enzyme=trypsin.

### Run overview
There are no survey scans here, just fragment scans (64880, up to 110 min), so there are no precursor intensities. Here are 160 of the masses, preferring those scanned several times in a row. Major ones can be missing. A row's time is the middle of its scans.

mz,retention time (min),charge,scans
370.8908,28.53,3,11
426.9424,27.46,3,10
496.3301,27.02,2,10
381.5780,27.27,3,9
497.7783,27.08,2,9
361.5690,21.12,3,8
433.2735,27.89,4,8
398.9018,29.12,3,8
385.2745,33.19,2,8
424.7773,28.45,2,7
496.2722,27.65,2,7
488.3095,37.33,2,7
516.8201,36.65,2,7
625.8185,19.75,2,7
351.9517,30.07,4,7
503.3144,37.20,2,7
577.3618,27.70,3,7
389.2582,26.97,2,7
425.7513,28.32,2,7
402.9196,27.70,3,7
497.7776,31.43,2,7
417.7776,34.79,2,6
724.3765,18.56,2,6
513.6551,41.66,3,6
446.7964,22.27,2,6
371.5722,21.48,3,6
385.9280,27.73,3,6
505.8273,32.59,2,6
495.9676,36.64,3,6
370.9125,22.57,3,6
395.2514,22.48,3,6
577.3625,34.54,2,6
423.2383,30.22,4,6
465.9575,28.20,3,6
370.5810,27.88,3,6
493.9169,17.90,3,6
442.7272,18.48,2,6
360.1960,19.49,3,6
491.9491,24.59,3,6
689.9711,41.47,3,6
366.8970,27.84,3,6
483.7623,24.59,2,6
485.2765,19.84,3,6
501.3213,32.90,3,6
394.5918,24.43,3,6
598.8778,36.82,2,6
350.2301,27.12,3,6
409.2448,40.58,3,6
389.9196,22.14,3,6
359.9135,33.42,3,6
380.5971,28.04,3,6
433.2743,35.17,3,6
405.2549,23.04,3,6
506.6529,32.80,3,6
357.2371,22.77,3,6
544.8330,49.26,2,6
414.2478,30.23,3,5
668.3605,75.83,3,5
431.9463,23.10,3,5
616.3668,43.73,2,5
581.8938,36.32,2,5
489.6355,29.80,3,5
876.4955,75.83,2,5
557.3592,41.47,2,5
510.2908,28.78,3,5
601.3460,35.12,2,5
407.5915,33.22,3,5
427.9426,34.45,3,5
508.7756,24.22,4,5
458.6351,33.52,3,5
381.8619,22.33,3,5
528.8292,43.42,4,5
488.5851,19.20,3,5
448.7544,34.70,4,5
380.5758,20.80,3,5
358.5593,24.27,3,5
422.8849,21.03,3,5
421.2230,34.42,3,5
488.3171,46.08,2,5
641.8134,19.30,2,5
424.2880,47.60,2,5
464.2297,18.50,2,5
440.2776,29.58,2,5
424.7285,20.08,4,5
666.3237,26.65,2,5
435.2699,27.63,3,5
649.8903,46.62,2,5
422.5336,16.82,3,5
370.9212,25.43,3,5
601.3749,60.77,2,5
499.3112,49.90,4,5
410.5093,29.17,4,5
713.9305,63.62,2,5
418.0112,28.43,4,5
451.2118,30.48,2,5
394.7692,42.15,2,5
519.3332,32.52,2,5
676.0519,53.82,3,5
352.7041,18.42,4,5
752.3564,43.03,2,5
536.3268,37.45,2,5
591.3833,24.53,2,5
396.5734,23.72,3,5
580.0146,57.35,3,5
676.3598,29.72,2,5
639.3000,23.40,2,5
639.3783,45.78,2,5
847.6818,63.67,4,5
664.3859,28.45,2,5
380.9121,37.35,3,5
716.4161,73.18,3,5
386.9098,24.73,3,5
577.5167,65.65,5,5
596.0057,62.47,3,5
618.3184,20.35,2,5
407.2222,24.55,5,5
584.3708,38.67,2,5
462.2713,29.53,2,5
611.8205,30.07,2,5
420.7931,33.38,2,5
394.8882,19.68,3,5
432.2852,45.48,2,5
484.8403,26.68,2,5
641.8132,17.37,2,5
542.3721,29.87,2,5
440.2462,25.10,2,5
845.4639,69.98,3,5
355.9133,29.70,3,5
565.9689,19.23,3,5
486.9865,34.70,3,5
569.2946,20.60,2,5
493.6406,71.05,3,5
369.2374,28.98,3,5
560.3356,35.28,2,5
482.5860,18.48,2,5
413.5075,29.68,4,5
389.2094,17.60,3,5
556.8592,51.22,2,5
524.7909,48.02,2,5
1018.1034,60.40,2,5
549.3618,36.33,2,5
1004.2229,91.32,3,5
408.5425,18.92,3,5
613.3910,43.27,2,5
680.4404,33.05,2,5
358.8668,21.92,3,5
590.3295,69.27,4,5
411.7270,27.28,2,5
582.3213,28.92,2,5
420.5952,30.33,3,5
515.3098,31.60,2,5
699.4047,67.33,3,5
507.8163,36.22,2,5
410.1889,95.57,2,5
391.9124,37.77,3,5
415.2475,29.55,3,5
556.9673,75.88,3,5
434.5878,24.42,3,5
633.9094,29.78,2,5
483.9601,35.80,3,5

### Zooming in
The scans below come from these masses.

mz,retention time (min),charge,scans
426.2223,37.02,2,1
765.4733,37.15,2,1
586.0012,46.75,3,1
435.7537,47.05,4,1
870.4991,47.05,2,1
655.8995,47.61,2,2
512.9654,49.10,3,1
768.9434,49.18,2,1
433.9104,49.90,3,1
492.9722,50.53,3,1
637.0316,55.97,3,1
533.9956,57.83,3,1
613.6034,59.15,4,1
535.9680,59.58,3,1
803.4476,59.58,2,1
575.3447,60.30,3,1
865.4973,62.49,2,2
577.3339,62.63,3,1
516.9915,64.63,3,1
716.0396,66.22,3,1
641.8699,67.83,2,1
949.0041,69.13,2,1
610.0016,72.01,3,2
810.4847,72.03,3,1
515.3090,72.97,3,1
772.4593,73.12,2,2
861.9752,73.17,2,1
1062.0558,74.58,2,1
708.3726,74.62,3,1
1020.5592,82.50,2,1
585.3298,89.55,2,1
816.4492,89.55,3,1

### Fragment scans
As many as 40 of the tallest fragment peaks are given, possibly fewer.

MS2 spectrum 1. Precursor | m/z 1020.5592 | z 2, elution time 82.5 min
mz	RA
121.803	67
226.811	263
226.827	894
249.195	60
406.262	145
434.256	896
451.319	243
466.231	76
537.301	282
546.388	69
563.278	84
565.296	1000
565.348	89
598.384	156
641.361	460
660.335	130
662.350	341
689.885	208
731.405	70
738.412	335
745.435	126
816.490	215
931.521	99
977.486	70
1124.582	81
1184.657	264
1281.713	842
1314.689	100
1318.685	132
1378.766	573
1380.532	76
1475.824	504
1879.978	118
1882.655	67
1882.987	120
Matches:
1) [+304.2071]-EMPPPPGVDFAFK[+304.2071] | 99%
Explained peaks:
mz,ion
406.262,a1
434.256,b1
451.319,y1
466.231,int. PPGVD
537.301,a2
563.278,int. PPPGVD
565.296,b2
598.384,y2
641.361,y9^2
662.350,b3
689.885,y10^2
738.412,y11^2
816.490,y4
931.521,y5
1184.657,y8
1281.713,y9
1378.766,y10
1475.824,y11

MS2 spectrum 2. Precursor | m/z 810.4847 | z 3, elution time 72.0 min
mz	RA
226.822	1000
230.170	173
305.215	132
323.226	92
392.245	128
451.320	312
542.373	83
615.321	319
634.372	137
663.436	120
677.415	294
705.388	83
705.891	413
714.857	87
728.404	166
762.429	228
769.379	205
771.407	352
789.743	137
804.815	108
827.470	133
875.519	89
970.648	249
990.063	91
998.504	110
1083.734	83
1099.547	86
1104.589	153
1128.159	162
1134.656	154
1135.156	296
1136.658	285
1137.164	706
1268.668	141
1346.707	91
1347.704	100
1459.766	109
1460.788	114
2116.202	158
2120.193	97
Matches:
1) [+304.2071]-SLEQLNDLEISK[+304.2071]K[+304.2071] | 99%
Explained peaks:
mz,ion
305.215,cleaved tag
392.245,b1
451.320,y1
542.373,y4^2
634.372,b3
663.436,y6^2
762.429,b4
804.815,p-NH3^3
875.519,b5
970.648,y3
990.063,b12^2
1083.734,y4
1104.589,b7
1346.707,b9
1347.704,b9 iso1

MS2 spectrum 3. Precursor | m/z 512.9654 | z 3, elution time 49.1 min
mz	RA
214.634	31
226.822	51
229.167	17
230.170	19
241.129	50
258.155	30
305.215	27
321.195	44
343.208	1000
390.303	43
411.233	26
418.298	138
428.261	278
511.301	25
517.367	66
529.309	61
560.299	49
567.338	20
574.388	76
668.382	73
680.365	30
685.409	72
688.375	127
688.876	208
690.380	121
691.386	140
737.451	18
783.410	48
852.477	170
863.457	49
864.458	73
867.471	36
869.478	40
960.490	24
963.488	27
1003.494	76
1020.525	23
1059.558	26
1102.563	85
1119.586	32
Matches:
1) [+304.2071]-IVGYDTRPVGR | 99%
Explained peaks:
mz,ion
214.634,y4^2
258.155,int. TR
305.215,cleaved tag
343.208,y6^2
390.303,a1
411.233,y4-NH3
418.298,b1
428.261,y4
517.367,b2
560.299,y10^2
567.338,y5-NH3
574.388,b3
668.382,y6-NH3
685.409,y6
737.451,b4
783.410,y7-NH3
852.477,b5
1003.494,y9-NH3
1020.525,y9
1102.563,y10-NH3
1119.586,y10

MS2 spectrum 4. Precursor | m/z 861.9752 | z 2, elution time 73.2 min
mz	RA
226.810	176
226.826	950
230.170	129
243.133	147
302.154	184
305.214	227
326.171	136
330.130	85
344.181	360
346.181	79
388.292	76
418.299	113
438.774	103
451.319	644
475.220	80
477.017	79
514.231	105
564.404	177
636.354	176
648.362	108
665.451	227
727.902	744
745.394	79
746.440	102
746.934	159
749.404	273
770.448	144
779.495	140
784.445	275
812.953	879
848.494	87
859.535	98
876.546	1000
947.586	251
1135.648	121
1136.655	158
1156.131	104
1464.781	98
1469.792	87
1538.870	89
Matches:
1) IETMLGMAPNTLK[+304.2071] | 99%
Explained peaks:
mz,ion
243.133,b2
302.154,int. MLG
305.214,cleaved tag
326.171,b3-H2O
344.181,b3
346.181,int. TML
451.319,y1
475.220,b4
564.404,y2
665.451,y3
779.495,y4
876.546,y5
947.586,y6
1135.648,y8
1136.655,y8 iso1

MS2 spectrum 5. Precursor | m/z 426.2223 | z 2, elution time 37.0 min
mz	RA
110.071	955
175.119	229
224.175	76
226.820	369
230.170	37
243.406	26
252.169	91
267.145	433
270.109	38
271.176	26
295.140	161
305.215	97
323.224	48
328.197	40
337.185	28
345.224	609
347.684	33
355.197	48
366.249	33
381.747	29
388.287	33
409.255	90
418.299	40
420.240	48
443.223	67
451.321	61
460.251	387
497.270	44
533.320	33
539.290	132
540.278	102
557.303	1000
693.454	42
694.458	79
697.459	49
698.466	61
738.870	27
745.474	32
Matches: unidentified

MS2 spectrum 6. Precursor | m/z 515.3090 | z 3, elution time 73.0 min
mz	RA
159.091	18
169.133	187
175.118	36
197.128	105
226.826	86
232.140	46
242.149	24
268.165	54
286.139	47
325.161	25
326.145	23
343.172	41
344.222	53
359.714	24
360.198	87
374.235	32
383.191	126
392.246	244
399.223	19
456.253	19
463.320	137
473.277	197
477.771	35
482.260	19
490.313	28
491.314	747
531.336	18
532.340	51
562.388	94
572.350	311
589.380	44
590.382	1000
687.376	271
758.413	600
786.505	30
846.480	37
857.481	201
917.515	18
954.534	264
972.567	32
Matches:
1) [+304.2071]-SVVPVADVLQGR | 99%
Explained peaks:
mz,ion
169.133,int. VP-CO
175.118,y1
197.128,int. VP
232.140,y2
242.149,int. LQ
268.165,int. PVA
286.139,int. VAD
343.172,y3-NH3
360.198,y3
383.191,int. PVAD
392.246,b1
399.223,int. ADVL
456.253,y4-NH3
463.320,a2
473.277,y4
477.771,y9^2
482.260,int. PVADV
491.314,b2
562.388,a3
572.350,y5
590.382,b3
687.376,y6
758.413,y7
786.505,b5
857.481,y8
954.534,y9
972.567,b7

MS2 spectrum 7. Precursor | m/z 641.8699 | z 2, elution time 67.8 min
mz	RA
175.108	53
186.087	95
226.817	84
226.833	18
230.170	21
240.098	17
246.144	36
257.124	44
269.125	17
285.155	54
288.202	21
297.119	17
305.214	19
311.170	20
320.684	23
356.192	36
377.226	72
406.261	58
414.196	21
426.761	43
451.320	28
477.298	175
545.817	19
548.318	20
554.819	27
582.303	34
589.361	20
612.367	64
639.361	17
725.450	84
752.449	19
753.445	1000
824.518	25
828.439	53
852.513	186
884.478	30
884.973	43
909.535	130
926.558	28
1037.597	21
Matches:
1) [+304.2071]-TAYLVGQAGV | 99%
Explained peaks:
mz,ion
175.108,y2
186.087,int. GQ
246.144,y3
257.124,int. GQA
285.155,int. VGQ
305.214,cleaved tag
356.192,y4-H2O
406.261,b1
414.196,y5-NH3
477.298,b2
612.367,a3
725.450,a4
753.445,b4
824.518,a5
852.513,b5
909.535,b6
1037.597,b7

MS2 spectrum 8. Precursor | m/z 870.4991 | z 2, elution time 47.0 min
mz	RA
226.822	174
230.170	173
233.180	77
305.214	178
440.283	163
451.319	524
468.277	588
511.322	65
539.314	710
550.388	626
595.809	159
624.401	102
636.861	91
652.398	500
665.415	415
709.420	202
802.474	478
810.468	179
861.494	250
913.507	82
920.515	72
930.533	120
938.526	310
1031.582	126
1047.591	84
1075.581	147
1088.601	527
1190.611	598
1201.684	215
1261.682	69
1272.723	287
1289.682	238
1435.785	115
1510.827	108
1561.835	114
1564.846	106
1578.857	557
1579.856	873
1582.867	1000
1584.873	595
Matches:
1) [+304.2071]-YAIGTQHDVK[+304.2071] | 99%
Explained peaks:
mz,ion
305.214,cleaved tag
440.283,a1
451.319,y1
468.277,b1
511.322,a2
539.314,b2
550.388,y2
595.809,b8^2
624.401,a3
636.861,y9^2
652.398,b3
665.415,y3
709.420,b4
802.474,y4
810.468,b5
861.494,p-H2O^2
913.507,y5-NH3
920.515,b6-H2O
930.533,y5
938.526,b6
1031.582,y6
1047.591,a7
1075.581,b7
1088.601,y7
1190.611,b8
1201.684,y8
1261.682,a9
1272.723,y9
1289.682,b9

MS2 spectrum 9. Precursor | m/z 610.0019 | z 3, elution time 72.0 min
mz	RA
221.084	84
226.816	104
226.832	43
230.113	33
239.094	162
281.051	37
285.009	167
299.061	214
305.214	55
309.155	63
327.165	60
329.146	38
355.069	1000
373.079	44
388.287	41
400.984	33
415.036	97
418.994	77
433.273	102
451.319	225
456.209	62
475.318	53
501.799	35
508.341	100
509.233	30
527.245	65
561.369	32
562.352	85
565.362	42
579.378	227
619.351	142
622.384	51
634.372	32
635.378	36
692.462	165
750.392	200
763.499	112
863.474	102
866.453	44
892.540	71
Matches:
1) [+304.2071]-QWMLVDENGK[+304.2071] | 99%
Explained peaks:
mz,ion
305.214,cleaved tag
433.273,b1
451.319,y1
508.341,y2
619.351,b2
622.384,y3
750.392,b3
863.474,b4
866.453,y5

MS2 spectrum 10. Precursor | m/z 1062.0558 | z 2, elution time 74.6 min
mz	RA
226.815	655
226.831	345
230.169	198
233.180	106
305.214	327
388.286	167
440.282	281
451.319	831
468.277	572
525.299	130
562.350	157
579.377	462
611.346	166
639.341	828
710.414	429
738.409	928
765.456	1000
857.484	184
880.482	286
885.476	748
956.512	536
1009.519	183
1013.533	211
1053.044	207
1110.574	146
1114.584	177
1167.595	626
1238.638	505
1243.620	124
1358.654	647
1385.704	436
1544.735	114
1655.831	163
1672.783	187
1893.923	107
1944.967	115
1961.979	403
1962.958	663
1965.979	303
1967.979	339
Matches:
1) [+304.2071]-YGNVFAGTEDWQK[+304.2071] | 99%
Explained peaks:
mz,ion
305.214,cleaved tag
440.282,a1
451.319,y1
468.277,b1
525.299,b2
562.350,y2-NH3
579.377,y2
611.346,a3
639.341,b3
710.414,a4
738.409,b4
765.456,y3
857.484,a5
880.482,y4
885.476,b5
956.512,b6
1009.519,y5
1013.533,b7
1053.044,p-H2O^2
1110.574,y6
1114.584,b8
1167.595,y7
1238.638,y8
1243.620,b9
1358.654,b10
1385.704,y9
1544.735,b11
1655.831,y12
1672.783,b12

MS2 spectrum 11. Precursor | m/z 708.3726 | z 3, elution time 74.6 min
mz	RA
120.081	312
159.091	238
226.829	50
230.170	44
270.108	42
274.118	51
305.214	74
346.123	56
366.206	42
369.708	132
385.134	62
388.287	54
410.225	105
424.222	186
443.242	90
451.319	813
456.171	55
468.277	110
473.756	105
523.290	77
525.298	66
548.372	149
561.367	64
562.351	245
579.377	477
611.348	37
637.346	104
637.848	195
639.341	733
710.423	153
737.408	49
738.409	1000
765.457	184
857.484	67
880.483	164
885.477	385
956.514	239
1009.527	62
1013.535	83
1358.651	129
The same neutral mass as scan 10, in a different charge state and at about the same time. Recurring here: that scan's b6, b7, b10, y1, y2, y3, y4 and y5.
Matches:
1) [+304.2071]-YGNVFAGTEDWQK[+304.2071] | 99%
Explained peaks:
mz,ion
120.081,F immonium
159.091,W immonium
305.214,cleaved tag
346.123,int. TED
451.319,y1
468.277,b1
525.298,b2
561.367,y2-H2O
562.351,y2-NH3
579.377,y2
611.348,a3
639.341,b3
738.409,b4
765.457,y3
857.484,a5
880.483,y4
885.477,b5
956.514,b6
1009.527,y5
1013.535,b7
1358.651,b10

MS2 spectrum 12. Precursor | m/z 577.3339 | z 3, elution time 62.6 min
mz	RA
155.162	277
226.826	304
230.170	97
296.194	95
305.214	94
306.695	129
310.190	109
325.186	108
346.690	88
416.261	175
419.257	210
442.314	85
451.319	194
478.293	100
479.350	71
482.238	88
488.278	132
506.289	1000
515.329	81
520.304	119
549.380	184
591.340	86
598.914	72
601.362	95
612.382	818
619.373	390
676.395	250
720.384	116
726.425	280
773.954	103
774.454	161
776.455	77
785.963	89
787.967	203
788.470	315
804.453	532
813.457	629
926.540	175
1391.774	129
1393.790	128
Matches:
1) [+304.2071]-NSIGQLSNPVQIR | 99%
Explained peaks:
mz,ion
305.214,cleaved tag
306.695,y5^2
325.186,int. PVQ
416.261,y3
419.257,b1
478.293,a2
488.278,b2-H2O
506.289,b2
515.329,y4
601.362,b3-H2O
612.382,y5
619.373,b3
676.395,b4
726.425,y6
776.455,a5
804.453,b5
813.457,y7
926.540,y8

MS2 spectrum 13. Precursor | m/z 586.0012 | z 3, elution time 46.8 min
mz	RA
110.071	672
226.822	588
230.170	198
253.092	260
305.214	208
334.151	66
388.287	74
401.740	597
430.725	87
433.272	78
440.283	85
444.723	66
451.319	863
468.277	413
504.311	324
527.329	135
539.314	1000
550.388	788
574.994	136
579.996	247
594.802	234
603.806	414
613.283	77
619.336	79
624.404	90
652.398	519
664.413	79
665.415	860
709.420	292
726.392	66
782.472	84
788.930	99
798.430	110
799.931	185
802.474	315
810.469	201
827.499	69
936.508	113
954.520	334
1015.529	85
Matches: no reliable match

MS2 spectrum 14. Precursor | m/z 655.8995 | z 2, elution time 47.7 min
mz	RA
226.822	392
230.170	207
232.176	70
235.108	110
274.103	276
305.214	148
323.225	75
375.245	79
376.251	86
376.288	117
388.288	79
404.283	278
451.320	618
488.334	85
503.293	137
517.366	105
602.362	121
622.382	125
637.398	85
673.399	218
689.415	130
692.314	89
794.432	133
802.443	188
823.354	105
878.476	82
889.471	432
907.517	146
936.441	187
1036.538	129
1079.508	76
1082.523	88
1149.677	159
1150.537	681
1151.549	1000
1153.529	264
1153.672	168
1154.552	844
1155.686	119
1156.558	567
Matches:
1) [+304.2071]-VIGDGNK[+304.2071] | 98%
Explained peaks:
mz,ion
305.214,cleaved tag
376.288,a1
404.283,b1
451.320,y1
517.366,b2
622.382,y3
689.415,b4
794.432,y5
907.517,y6
Likely interfering peptide: [+304.2071]-ALMGSNMQR (2+), giving y6 692.314, y7 823.354, b6 878.476, y8 936.441

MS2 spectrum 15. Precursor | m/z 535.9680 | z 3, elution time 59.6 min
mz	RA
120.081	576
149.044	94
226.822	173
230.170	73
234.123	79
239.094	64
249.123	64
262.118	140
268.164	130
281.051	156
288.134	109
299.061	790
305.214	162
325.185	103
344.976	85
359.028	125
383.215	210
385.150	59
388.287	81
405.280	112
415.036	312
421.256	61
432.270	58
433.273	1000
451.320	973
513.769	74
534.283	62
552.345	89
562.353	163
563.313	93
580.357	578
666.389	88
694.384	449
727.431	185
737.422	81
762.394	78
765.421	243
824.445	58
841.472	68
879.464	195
Matches:
1) [+304.2071]-QFNANFEK[+304.2071] | 99%
Explained peaks:
mz,ion
120.081,F immonium
234.123,int. FN-CO
262.118,int. FN
305.214,cleaved tag
405.280,a1
433.273,b1
451.320,y1
552.345,a2
562.353,y2-H2O
563.313,b2-NH3
580.357,y2
666.389,a3
694.384,b3
727.431,y3
737.422,a4
765.421,b4
824.445,y4-NH3
841.472,y4
879.464,b5

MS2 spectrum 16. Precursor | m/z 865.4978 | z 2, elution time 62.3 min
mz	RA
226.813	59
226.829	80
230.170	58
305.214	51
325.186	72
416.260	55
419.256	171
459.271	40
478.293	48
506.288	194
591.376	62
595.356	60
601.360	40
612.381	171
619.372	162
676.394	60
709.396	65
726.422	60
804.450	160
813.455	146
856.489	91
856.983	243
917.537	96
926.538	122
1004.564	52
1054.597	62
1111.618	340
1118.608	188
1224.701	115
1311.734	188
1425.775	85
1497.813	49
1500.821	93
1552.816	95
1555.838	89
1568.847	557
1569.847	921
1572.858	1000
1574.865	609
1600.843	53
Same neutral mass as scan 12, in a different charge state and at about the same time. The peaks in common include that scan's b3, b4, b5, y3, y5, y6, y7 and y8.
Matches:
1) [+304.2071]-NSIGQLSNPVQIR | 99%
Explained peaks:
mz,ion
305.214,cleaved tag
325.186,int. PVQ
416.260,y3
419.256,b1
478.293,a2
506.288,b2
591.376,a3
595.356,y5-NH3
601.360,b3-H2O
612.381,y5
619.372,b3
676.394,b4
709.396,y6-NH3
726.422,y6
804.450,b5
813.455,y7
856.489,p-H2O^2
856.983,p-NH3^2
917.537,b6
926.538,y8
1004.564,b7
1054.597,y9
1111.618,y10
1118.608,b8
1224.701,y11
1311.734,y12

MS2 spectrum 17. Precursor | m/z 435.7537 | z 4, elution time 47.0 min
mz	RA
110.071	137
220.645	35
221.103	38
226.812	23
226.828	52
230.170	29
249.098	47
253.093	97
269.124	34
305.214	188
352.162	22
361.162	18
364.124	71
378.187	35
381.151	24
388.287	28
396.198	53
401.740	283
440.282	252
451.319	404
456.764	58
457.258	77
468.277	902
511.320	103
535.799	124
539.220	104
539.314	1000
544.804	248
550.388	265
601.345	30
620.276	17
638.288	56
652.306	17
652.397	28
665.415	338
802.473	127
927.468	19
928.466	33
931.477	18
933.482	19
Same neutral mass as scan 8, in a different charge state and at about the same time. Recurring here: that scan's b1, b2, b3, y1, y2, y3 and y4.
Matches:
1) [+304.2071]-YAIGTQHDVK[+304.2071] | 99%
Explained peaks:
mz,ion
110.071,H immonium
253.093,int. HD
305.214,cleaved tag
352.162,int. HDV
381.151,int. QHD
401.740,y4^2
440.282,a1
451.319,y1
456.764,y5-H2O^2
457.258,y5-NH3^2
468.277,b1
511.320,a2
535.799,y7-H2O^2
539.314,b2
544.804,y7^2
550.388,y2
601.345,y8^2
652.397,b3
665.415,y3
802.473,y4

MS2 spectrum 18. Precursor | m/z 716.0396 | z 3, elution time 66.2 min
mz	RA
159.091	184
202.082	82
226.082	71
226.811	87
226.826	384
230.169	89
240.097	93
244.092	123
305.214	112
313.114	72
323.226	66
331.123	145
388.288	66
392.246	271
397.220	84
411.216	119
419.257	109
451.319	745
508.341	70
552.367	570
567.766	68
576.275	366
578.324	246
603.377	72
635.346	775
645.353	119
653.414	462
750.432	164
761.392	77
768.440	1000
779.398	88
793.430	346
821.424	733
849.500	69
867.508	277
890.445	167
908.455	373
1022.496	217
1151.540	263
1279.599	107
Matches:
1) [+304.2071]-SWGWSNEQVDTTK[+304.2071] | 99%
Explained peaks:
mz,ion
159.091,W immonium
202.082,int. SN
226.082,int. NE-H2O
244.092,int. NE
305.214,cleaved tag
313.114,int. SNE-H2O
331.123,int. SNE
392.246,b1
451.319,y1
552.367,y2
578.324,b2
635.346,b3
653.414,y3
750.432,y4-H2O
768.440,y4
793.430,a4
821.424,b4
849.500,y5-H2O
867.508,y5
890.445,b5-H2O
908.455,b5
1022.496,b6
1151.540,b7
1279.599,b8

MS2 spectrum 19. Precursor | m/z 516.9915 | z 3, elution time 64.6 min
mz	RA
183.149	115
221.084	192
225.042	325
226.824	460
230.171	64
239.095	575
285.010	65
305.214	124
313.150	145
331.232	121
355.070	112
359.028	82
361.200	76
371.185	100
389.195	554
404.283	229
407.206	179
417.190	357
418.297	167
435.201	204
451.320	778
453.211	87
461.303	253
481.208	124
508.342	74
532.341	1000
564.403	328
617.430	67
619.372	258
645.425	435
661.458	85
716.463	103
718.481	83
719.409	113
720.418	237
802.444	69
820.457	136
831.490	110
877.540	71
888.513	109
Matches: no reliable match

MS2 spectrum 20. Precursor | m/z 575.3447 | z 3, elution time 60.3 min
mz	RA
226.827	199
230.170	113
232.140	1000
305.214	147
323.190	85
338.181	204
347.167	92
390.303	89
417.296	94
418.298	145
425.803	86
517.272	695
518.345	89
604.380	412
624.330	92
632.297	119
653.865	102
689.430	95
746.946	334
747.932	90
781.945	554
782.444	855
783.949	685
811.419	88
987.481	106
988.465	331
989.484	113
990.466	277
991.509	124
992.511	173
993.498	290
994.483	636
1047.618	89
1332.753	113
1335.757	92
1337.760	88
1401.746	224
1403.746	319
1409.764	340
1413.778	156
Matches:
1) [+304.2071]-IK[+304.2071]IEDLGN[+0.9840]GR | 99%
Explained peaks:
mz,ion
232.140,y2
305.214,cleaved tag
347.167,y3
390.303,a1
418.298,b1
425.803,b2^2
517.272,y5
604.380,b5^2
632.297,y6
653.865,y9^2
689.430,b7^2
746.946,b8^2

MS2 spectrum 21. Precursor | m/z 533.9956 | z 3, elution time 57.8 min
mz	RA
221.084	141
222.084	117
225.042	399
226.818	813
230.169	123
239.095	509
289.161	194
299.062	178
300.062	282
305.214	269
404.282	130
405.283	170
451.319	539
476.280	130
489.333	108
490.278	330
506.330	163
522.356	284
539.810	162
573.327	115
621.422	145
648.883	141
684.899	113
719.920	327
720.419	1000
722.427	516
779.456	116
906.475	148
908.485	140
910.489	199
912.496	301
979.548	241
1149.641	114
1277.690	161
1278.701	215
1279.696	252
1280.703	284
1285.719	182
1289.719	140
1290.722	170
Matches:
1) [+304.2071]-REFIEVAK[+304.2071] | 90%
Explained peaks:
mz,ion
305.214,cleaved tag
451.319,y1
490.278,b5^2
522.356,y2
539.810,b6^2
573.327,b2-NH3
621.422,y3
979.548,b5
1149.641,b7

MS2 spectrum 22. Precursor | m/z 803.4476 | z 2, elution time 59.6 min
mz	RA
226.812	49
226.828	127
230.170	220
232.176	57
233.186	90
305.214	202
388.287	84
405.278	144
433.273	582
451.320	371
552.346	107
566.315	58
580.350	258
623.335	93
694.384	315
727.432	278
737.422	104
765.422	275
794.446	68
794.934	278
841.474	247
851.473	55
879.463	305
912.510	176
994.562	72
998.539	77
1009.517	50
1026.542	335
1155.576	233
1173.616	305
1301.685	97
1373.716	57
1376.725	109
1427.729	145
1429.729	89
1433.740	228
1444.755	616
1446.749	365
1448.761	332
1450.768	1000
Same neutral mass as scan 15, in a different charge state and at about the same time. Shared peaks include scan 15's b1, b3, b4, b5, y1, y3 and y4.
Matches:
1) [+304.2071]-QFNANFEK[+304.2071] | 99%
Explained peaks:
mz,ion
305.214,cleaved tag
405.278,a1
433.273,b1
451.320,y1
552.346,a2
694.384,b3
727.432,y3
737.422,a4
765.422,b4
794.446,p-H2O^2
794.934,p-NH3^2
841.474,y4
851.473,a5
879.463,b5
912.510,y5
998.539,a6
1026.542,b6
1155.576,b7
1173.616,y7

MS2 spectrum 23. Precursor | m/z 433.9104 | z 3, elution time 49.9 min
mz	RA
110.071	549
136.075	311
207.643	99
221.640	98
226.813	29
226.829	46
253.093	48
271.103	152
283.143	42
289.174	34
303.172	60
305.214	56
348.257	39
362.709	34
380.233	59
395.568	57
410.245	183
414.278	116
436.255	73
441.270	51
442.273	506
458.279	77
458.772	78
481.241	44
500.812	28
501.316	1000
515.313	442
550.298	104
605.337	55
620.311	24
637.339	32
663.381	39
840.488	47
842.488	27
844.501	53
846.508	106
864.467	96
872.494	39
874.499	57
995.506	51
Matches:
1) [+304.2071]-MNIRPLHD | 99%
Explained peaks:
mz,ion
110.071,H immonium
253.093,y2-H2O
271.103,y2
305.214,cleaved tag
410.245,b4^2
436.255,b1
458.772,b5^2
481.241,y4
515.313,b6^2
550.298,b2
620.311,y5-NH3
637.339,y5
663.381,b3
864.467,y7

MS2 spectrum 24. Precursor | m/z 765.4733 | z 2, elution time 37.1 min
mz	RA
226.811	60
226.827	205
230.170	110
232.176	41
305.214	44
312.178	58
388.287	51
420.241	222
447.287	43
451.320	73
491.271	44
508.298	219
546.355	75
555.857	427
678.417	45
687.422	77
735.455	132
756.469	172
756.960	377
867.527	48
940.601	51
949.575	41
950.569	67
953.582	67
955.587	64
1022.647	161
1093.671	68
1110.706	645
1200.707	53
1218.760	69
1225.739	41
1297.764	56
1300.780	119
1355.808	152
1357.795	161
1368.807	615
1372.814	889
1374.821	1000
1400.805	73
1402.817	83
Matches:
1) [+304.2071]-DGLK[+304.2071]PVHR | 99%
Explained peaks:
mz,ion
305.214,cleaved tag
312.178,y2
420.241,b1
491.271,y4-NH3
508.298,y4
555.857,y7^2
678.417,b7^2
756.469,p-H2O^2
756.960,p-NH3^2
940.601,y5
1022.647,b4
1093.671,y7-NH3
1110.706,y7
1218.760,b6

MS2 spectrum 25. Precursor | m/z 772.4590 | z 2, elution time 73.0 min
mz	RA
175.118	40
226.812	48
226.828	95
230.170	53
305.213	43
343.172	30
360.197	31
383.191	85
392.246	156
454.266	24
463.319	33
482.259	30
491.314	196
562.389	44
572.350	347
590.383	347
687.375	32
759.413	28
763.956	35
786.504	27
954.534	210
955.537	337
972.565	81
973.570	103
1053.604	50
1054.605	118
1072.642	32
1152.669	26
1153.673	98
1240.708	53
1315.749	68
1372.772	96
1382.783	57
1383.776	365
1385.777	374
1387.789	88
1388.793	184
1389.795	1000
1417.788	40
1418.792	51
The same neutral mass as scan 6, at another charge and at about the same time. Shared peaks include scan 6's b3, b5, b7, y1, y3, y5, y6 and y9.
Matches:
1) [+304.2071]-SVVPVADVLQGR | 99%
Explained peaks:
mz,ion
175.118,y1
305.213,cleaved tag
343.172,y3-NH3
360.197,y3
383.191,int. PVAD
392.246,b1
463.319,a2
482.259,int. PVADV
491.314,b2
562.389,a3
572.350,y5
590.383,b3
687.375,y6
786.504,b5
954.534,y9
972.565,b7
1053.604,y10
1152.669,y11

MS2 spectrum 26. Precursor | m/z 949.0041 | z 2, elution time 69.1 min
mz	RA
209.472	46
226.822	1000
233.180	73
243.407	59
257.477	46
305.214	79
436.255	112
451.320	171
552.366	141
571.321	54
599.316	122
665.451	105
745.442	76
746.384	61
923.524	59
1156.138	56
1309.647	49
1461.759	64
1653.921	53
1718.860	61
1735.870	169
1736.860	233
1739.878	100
Matches:
1) [+304.2071]-MYFNNEELTK[+304.2071] | 99%
Explained peaks:
mz,ion
305.214,cleaved tag
436.255,b1
451.320,y1
552.366,y2
571.321,a2
599.316,b2
665.451,y3
746.384,b3
1461.759,y9

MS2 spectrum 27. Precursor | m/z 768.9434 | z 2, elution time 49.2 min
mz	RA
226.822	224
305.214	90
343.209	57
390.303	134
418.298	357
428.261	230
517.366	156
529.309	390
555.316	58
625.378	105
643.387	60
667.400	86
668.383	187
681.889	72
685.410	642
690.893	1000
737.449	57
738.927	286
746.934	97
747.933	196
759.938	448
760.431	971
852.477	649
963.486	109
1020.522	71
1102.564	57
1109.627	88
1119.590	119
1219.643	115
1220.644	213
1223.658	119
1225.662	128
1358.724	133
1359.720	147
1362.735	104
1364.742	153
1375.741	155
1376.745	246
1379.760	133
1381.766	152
The same neutral mass as scan 3, in a different charge state and at about the same time. The peaks in common include scan 3's b2, b4, b5, y4, y6, y6^2, y9 and y10.
Matches:
1) [+304.2071]-IVGYDTRPVGR | 99%
Explained peaks:
mz,ion
305.214,cleaved tag
343.209,y6^2
390.303,a1
418.298,b1
428.261,y4
517.366,b2
555.316,b7^2
667.400,y6-H2O
668.383,y6-NH3
681.889,b10^2
685.410,y6
737.449,b4
759.938,p-H2O^2
760.431,p-NH3^2
852.477,b5
1020.522,y9
1102.564,y10-NH3
1109.627,b7
1119.590,y10

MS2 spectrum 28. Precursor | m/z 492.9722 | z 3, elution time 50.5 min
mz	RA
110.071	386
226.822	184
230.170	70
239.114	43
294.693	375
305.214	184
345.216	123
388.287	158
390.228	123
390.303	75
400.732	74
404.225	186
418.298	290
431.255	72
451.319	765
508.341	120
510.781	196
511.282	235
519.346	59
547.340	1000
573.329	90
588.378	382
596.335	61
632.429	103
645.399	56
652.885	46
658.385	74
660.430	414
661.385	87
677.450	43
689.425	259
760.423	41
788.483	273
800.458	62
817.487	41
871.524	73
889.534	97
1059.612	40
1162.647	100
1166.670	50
Matches:
1) [+304.2071]-IEIQTHK[+304.2071] | 99%
Explained peaks:
mz,ion
110.071,H immonium
239.114,int. TH
294.693,y2^2
305.214,cleaved tag
345.216,y3^2
390.303,a1
400.732,y4-NH3^2
418.298,b1
451.319,y1
519.346,a2
547.340,b2
588.378,y2
632.429,a3
660.430,b3
689.425,y3
788.483,b4
800.458,y4-NH3
817.487,y4
871.524,b5-H2O
889.534,b5
1059.612,y6

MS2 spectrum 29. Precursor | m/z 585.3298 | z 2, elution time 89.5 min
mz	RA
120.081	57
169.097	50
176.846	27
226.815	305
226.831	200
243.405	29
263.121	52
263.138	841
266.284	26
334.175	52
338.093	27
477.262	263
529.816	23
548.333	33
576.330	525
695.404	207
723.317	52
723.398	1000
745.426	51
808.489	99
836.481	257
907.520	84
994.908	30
Matches:
1) [+304.2071]-GDVFIAPF | 98%
Explained peaks:
mz,ion
120.081,F immonium
169.097,int. AP
263.138,y2
334.175,y3
477.262,b2
548.333,a3
576.330,b3
695.404,a4
723.398,b4
808.489,a5
836.481,b5
907.520,b6

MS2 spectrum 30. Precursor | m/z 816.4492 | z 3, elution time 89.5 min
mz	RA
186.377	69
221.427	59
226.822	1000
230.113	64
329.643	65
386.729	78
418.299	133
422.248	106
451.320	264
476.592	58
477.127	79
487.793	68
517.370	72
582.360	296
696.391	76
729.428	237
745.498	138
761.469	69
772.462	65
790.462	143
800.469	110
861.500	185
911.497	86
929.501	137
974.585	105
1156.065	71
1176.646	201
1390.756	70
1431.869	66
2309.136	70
Matches:
1) [+304.2071]-LVGESALSDLTQEAFMK[+304.2071] | 99%
Explained peaks:
mz,ion
230.113,int. TQ
418.299,b1
451.320,y1
517.370,b2
582.360,y2
729.428,y3
790.462,b5
800.469,y4
861.500,b6
911.497,y5-H2O
929.501,y5
974.585,b7
1176.646,b9

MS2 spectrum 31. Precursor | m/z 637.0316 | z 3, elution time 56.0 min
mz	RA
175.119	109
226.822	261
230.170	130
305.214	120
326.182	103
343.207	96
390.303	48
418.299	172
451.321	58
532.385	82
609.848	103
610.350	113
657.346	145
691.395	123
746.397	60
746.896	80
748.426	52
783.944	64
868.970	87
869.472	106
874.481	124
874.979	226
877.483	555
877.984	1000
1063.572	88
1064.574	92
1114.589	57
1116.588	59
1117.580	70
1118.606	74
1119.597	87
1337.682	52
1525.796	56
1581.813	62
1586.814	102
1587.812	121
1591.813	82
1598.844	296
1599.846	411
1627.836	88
Matches:
1) [+304.2071]-LSADK[+304.2071]EGWAPAR | 99%
Explained peaks:
mz,ion
175.119,y1
305.214,cleaved tag
326.182,y3-NH3
343.207,y3
390.303,a1
418.299,b1
609.848,y8^2
610.350,y8^2 iso1
657.346,y6
691.395,b4
746.397,y11^2
746.896,y11^2 iso1
748.426,b8^2
783.944,b9^2

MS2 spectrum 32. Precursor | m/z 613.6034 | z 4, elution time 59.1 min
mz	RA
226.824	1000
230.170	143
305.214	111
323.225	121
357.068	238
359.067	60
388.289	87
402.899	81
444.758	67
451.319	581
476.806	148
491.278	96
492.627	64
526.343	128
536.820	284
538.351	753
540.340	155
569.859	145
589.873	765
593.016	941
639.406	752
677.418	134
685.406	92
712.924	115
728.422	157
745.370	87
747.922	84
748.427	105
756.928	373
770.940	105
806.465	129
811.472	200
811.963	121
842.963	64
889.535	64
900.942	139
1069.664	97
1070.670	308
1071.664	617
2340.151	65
Matches:
1) [+304.2071]-K[+304.2071]GLDGVVM[+15.9949]DTSSVSK[+304.2071] | 99%
Explained peaks:
mz,ion
305.214,cleaved tag
451.319,y1
538.351,y2
540.340,b5^2
589.873,b6^2
639.406,b7^2
712.924,b8^2
811.963,b10-H2O^2

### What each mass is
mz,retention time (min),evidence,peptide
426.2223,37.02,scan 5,unassigned
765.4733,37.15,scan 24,[+304.2071]-DGLK[+304.2071]PVHR
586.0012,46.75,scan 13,unassigned
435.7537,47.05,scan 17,[+304.2071]-YAIGTQHDVK[+304.2071]
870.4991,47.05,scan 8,[+304.2071]-YAIGTQHDVK[+304.2071]
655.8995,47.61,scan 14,[+304.2071]-VIGDGNK[+304.2071]
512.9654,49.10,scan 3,[+304.2071]-IVGYDTRPVGR
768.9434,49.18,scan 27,[+304.2071]-IVGYDTRPVGR
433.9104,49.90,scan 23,[+304.2071]-MNIRPLHD
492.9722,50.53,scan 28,[+304.2071]-IEIQTHK[+304.2071]
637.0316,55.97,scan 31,[+304.2071]-LSADK[+304.2071]EGWAPAR
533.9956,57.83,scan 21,[+304.2071]-REFIEVAK[+304.2071]
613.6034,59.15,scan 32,[+304.2071]-K[+304.2071]GLDGVVM[+15.9949]DTSSVSK[+304.2071]
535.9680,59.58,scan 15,[+304.2071]-QFNANFEK[+304.2071]
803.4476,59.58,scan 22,[+304.2071]-QFNANFEK[+304.2071]
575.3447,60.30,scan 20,[+304.2071]-IK[+304.2071]IEDLGN[+0.9840]GR
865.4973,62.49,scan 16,[+304.2071]-NSIGQLSNPVQIR
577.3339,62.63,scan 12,[+304.2071]-NSIGQLSNPVQIR
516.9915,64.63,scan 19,unassigned
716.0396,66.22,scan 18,[+304.2071]-SWGWSNEQVDTTK[+304.2071]
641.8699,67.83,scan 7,[+304.2071]-TAYLVGQAGV
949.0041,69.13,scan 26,[+304.2071]-MYFNNEELTK[+304.2071]
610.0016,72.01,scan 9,[+304.2071]-QWMLVDENGK[+304.2071]
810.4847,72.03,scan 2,[+304.2071]-SLEQLNDLEISK[+304.2071]K[+304.2071]
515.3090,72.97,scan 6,[+304.2071]-SVVPVADVLQGR
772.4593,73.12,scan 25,[+304.2071]-SVVPVADVLQGR
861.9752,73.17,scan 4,IETMLGMAPNTLK[+304.2071]
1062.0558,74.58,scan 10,[+304.2071]-YGNVFAGTEDWQK[+304.2071]
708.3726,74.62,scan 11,[+304.2071]-YGNVFAGTEDWQK[+304.2071]
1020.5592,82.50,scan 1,[+304.2071]-EMPPPPGVDFAFK[+304.2071]
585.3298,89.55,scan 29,[+304.2071]-GDVFIAPF
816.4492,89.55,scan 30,[+304.2071]-LVGESALSDLTQEAFMK[+304.2071]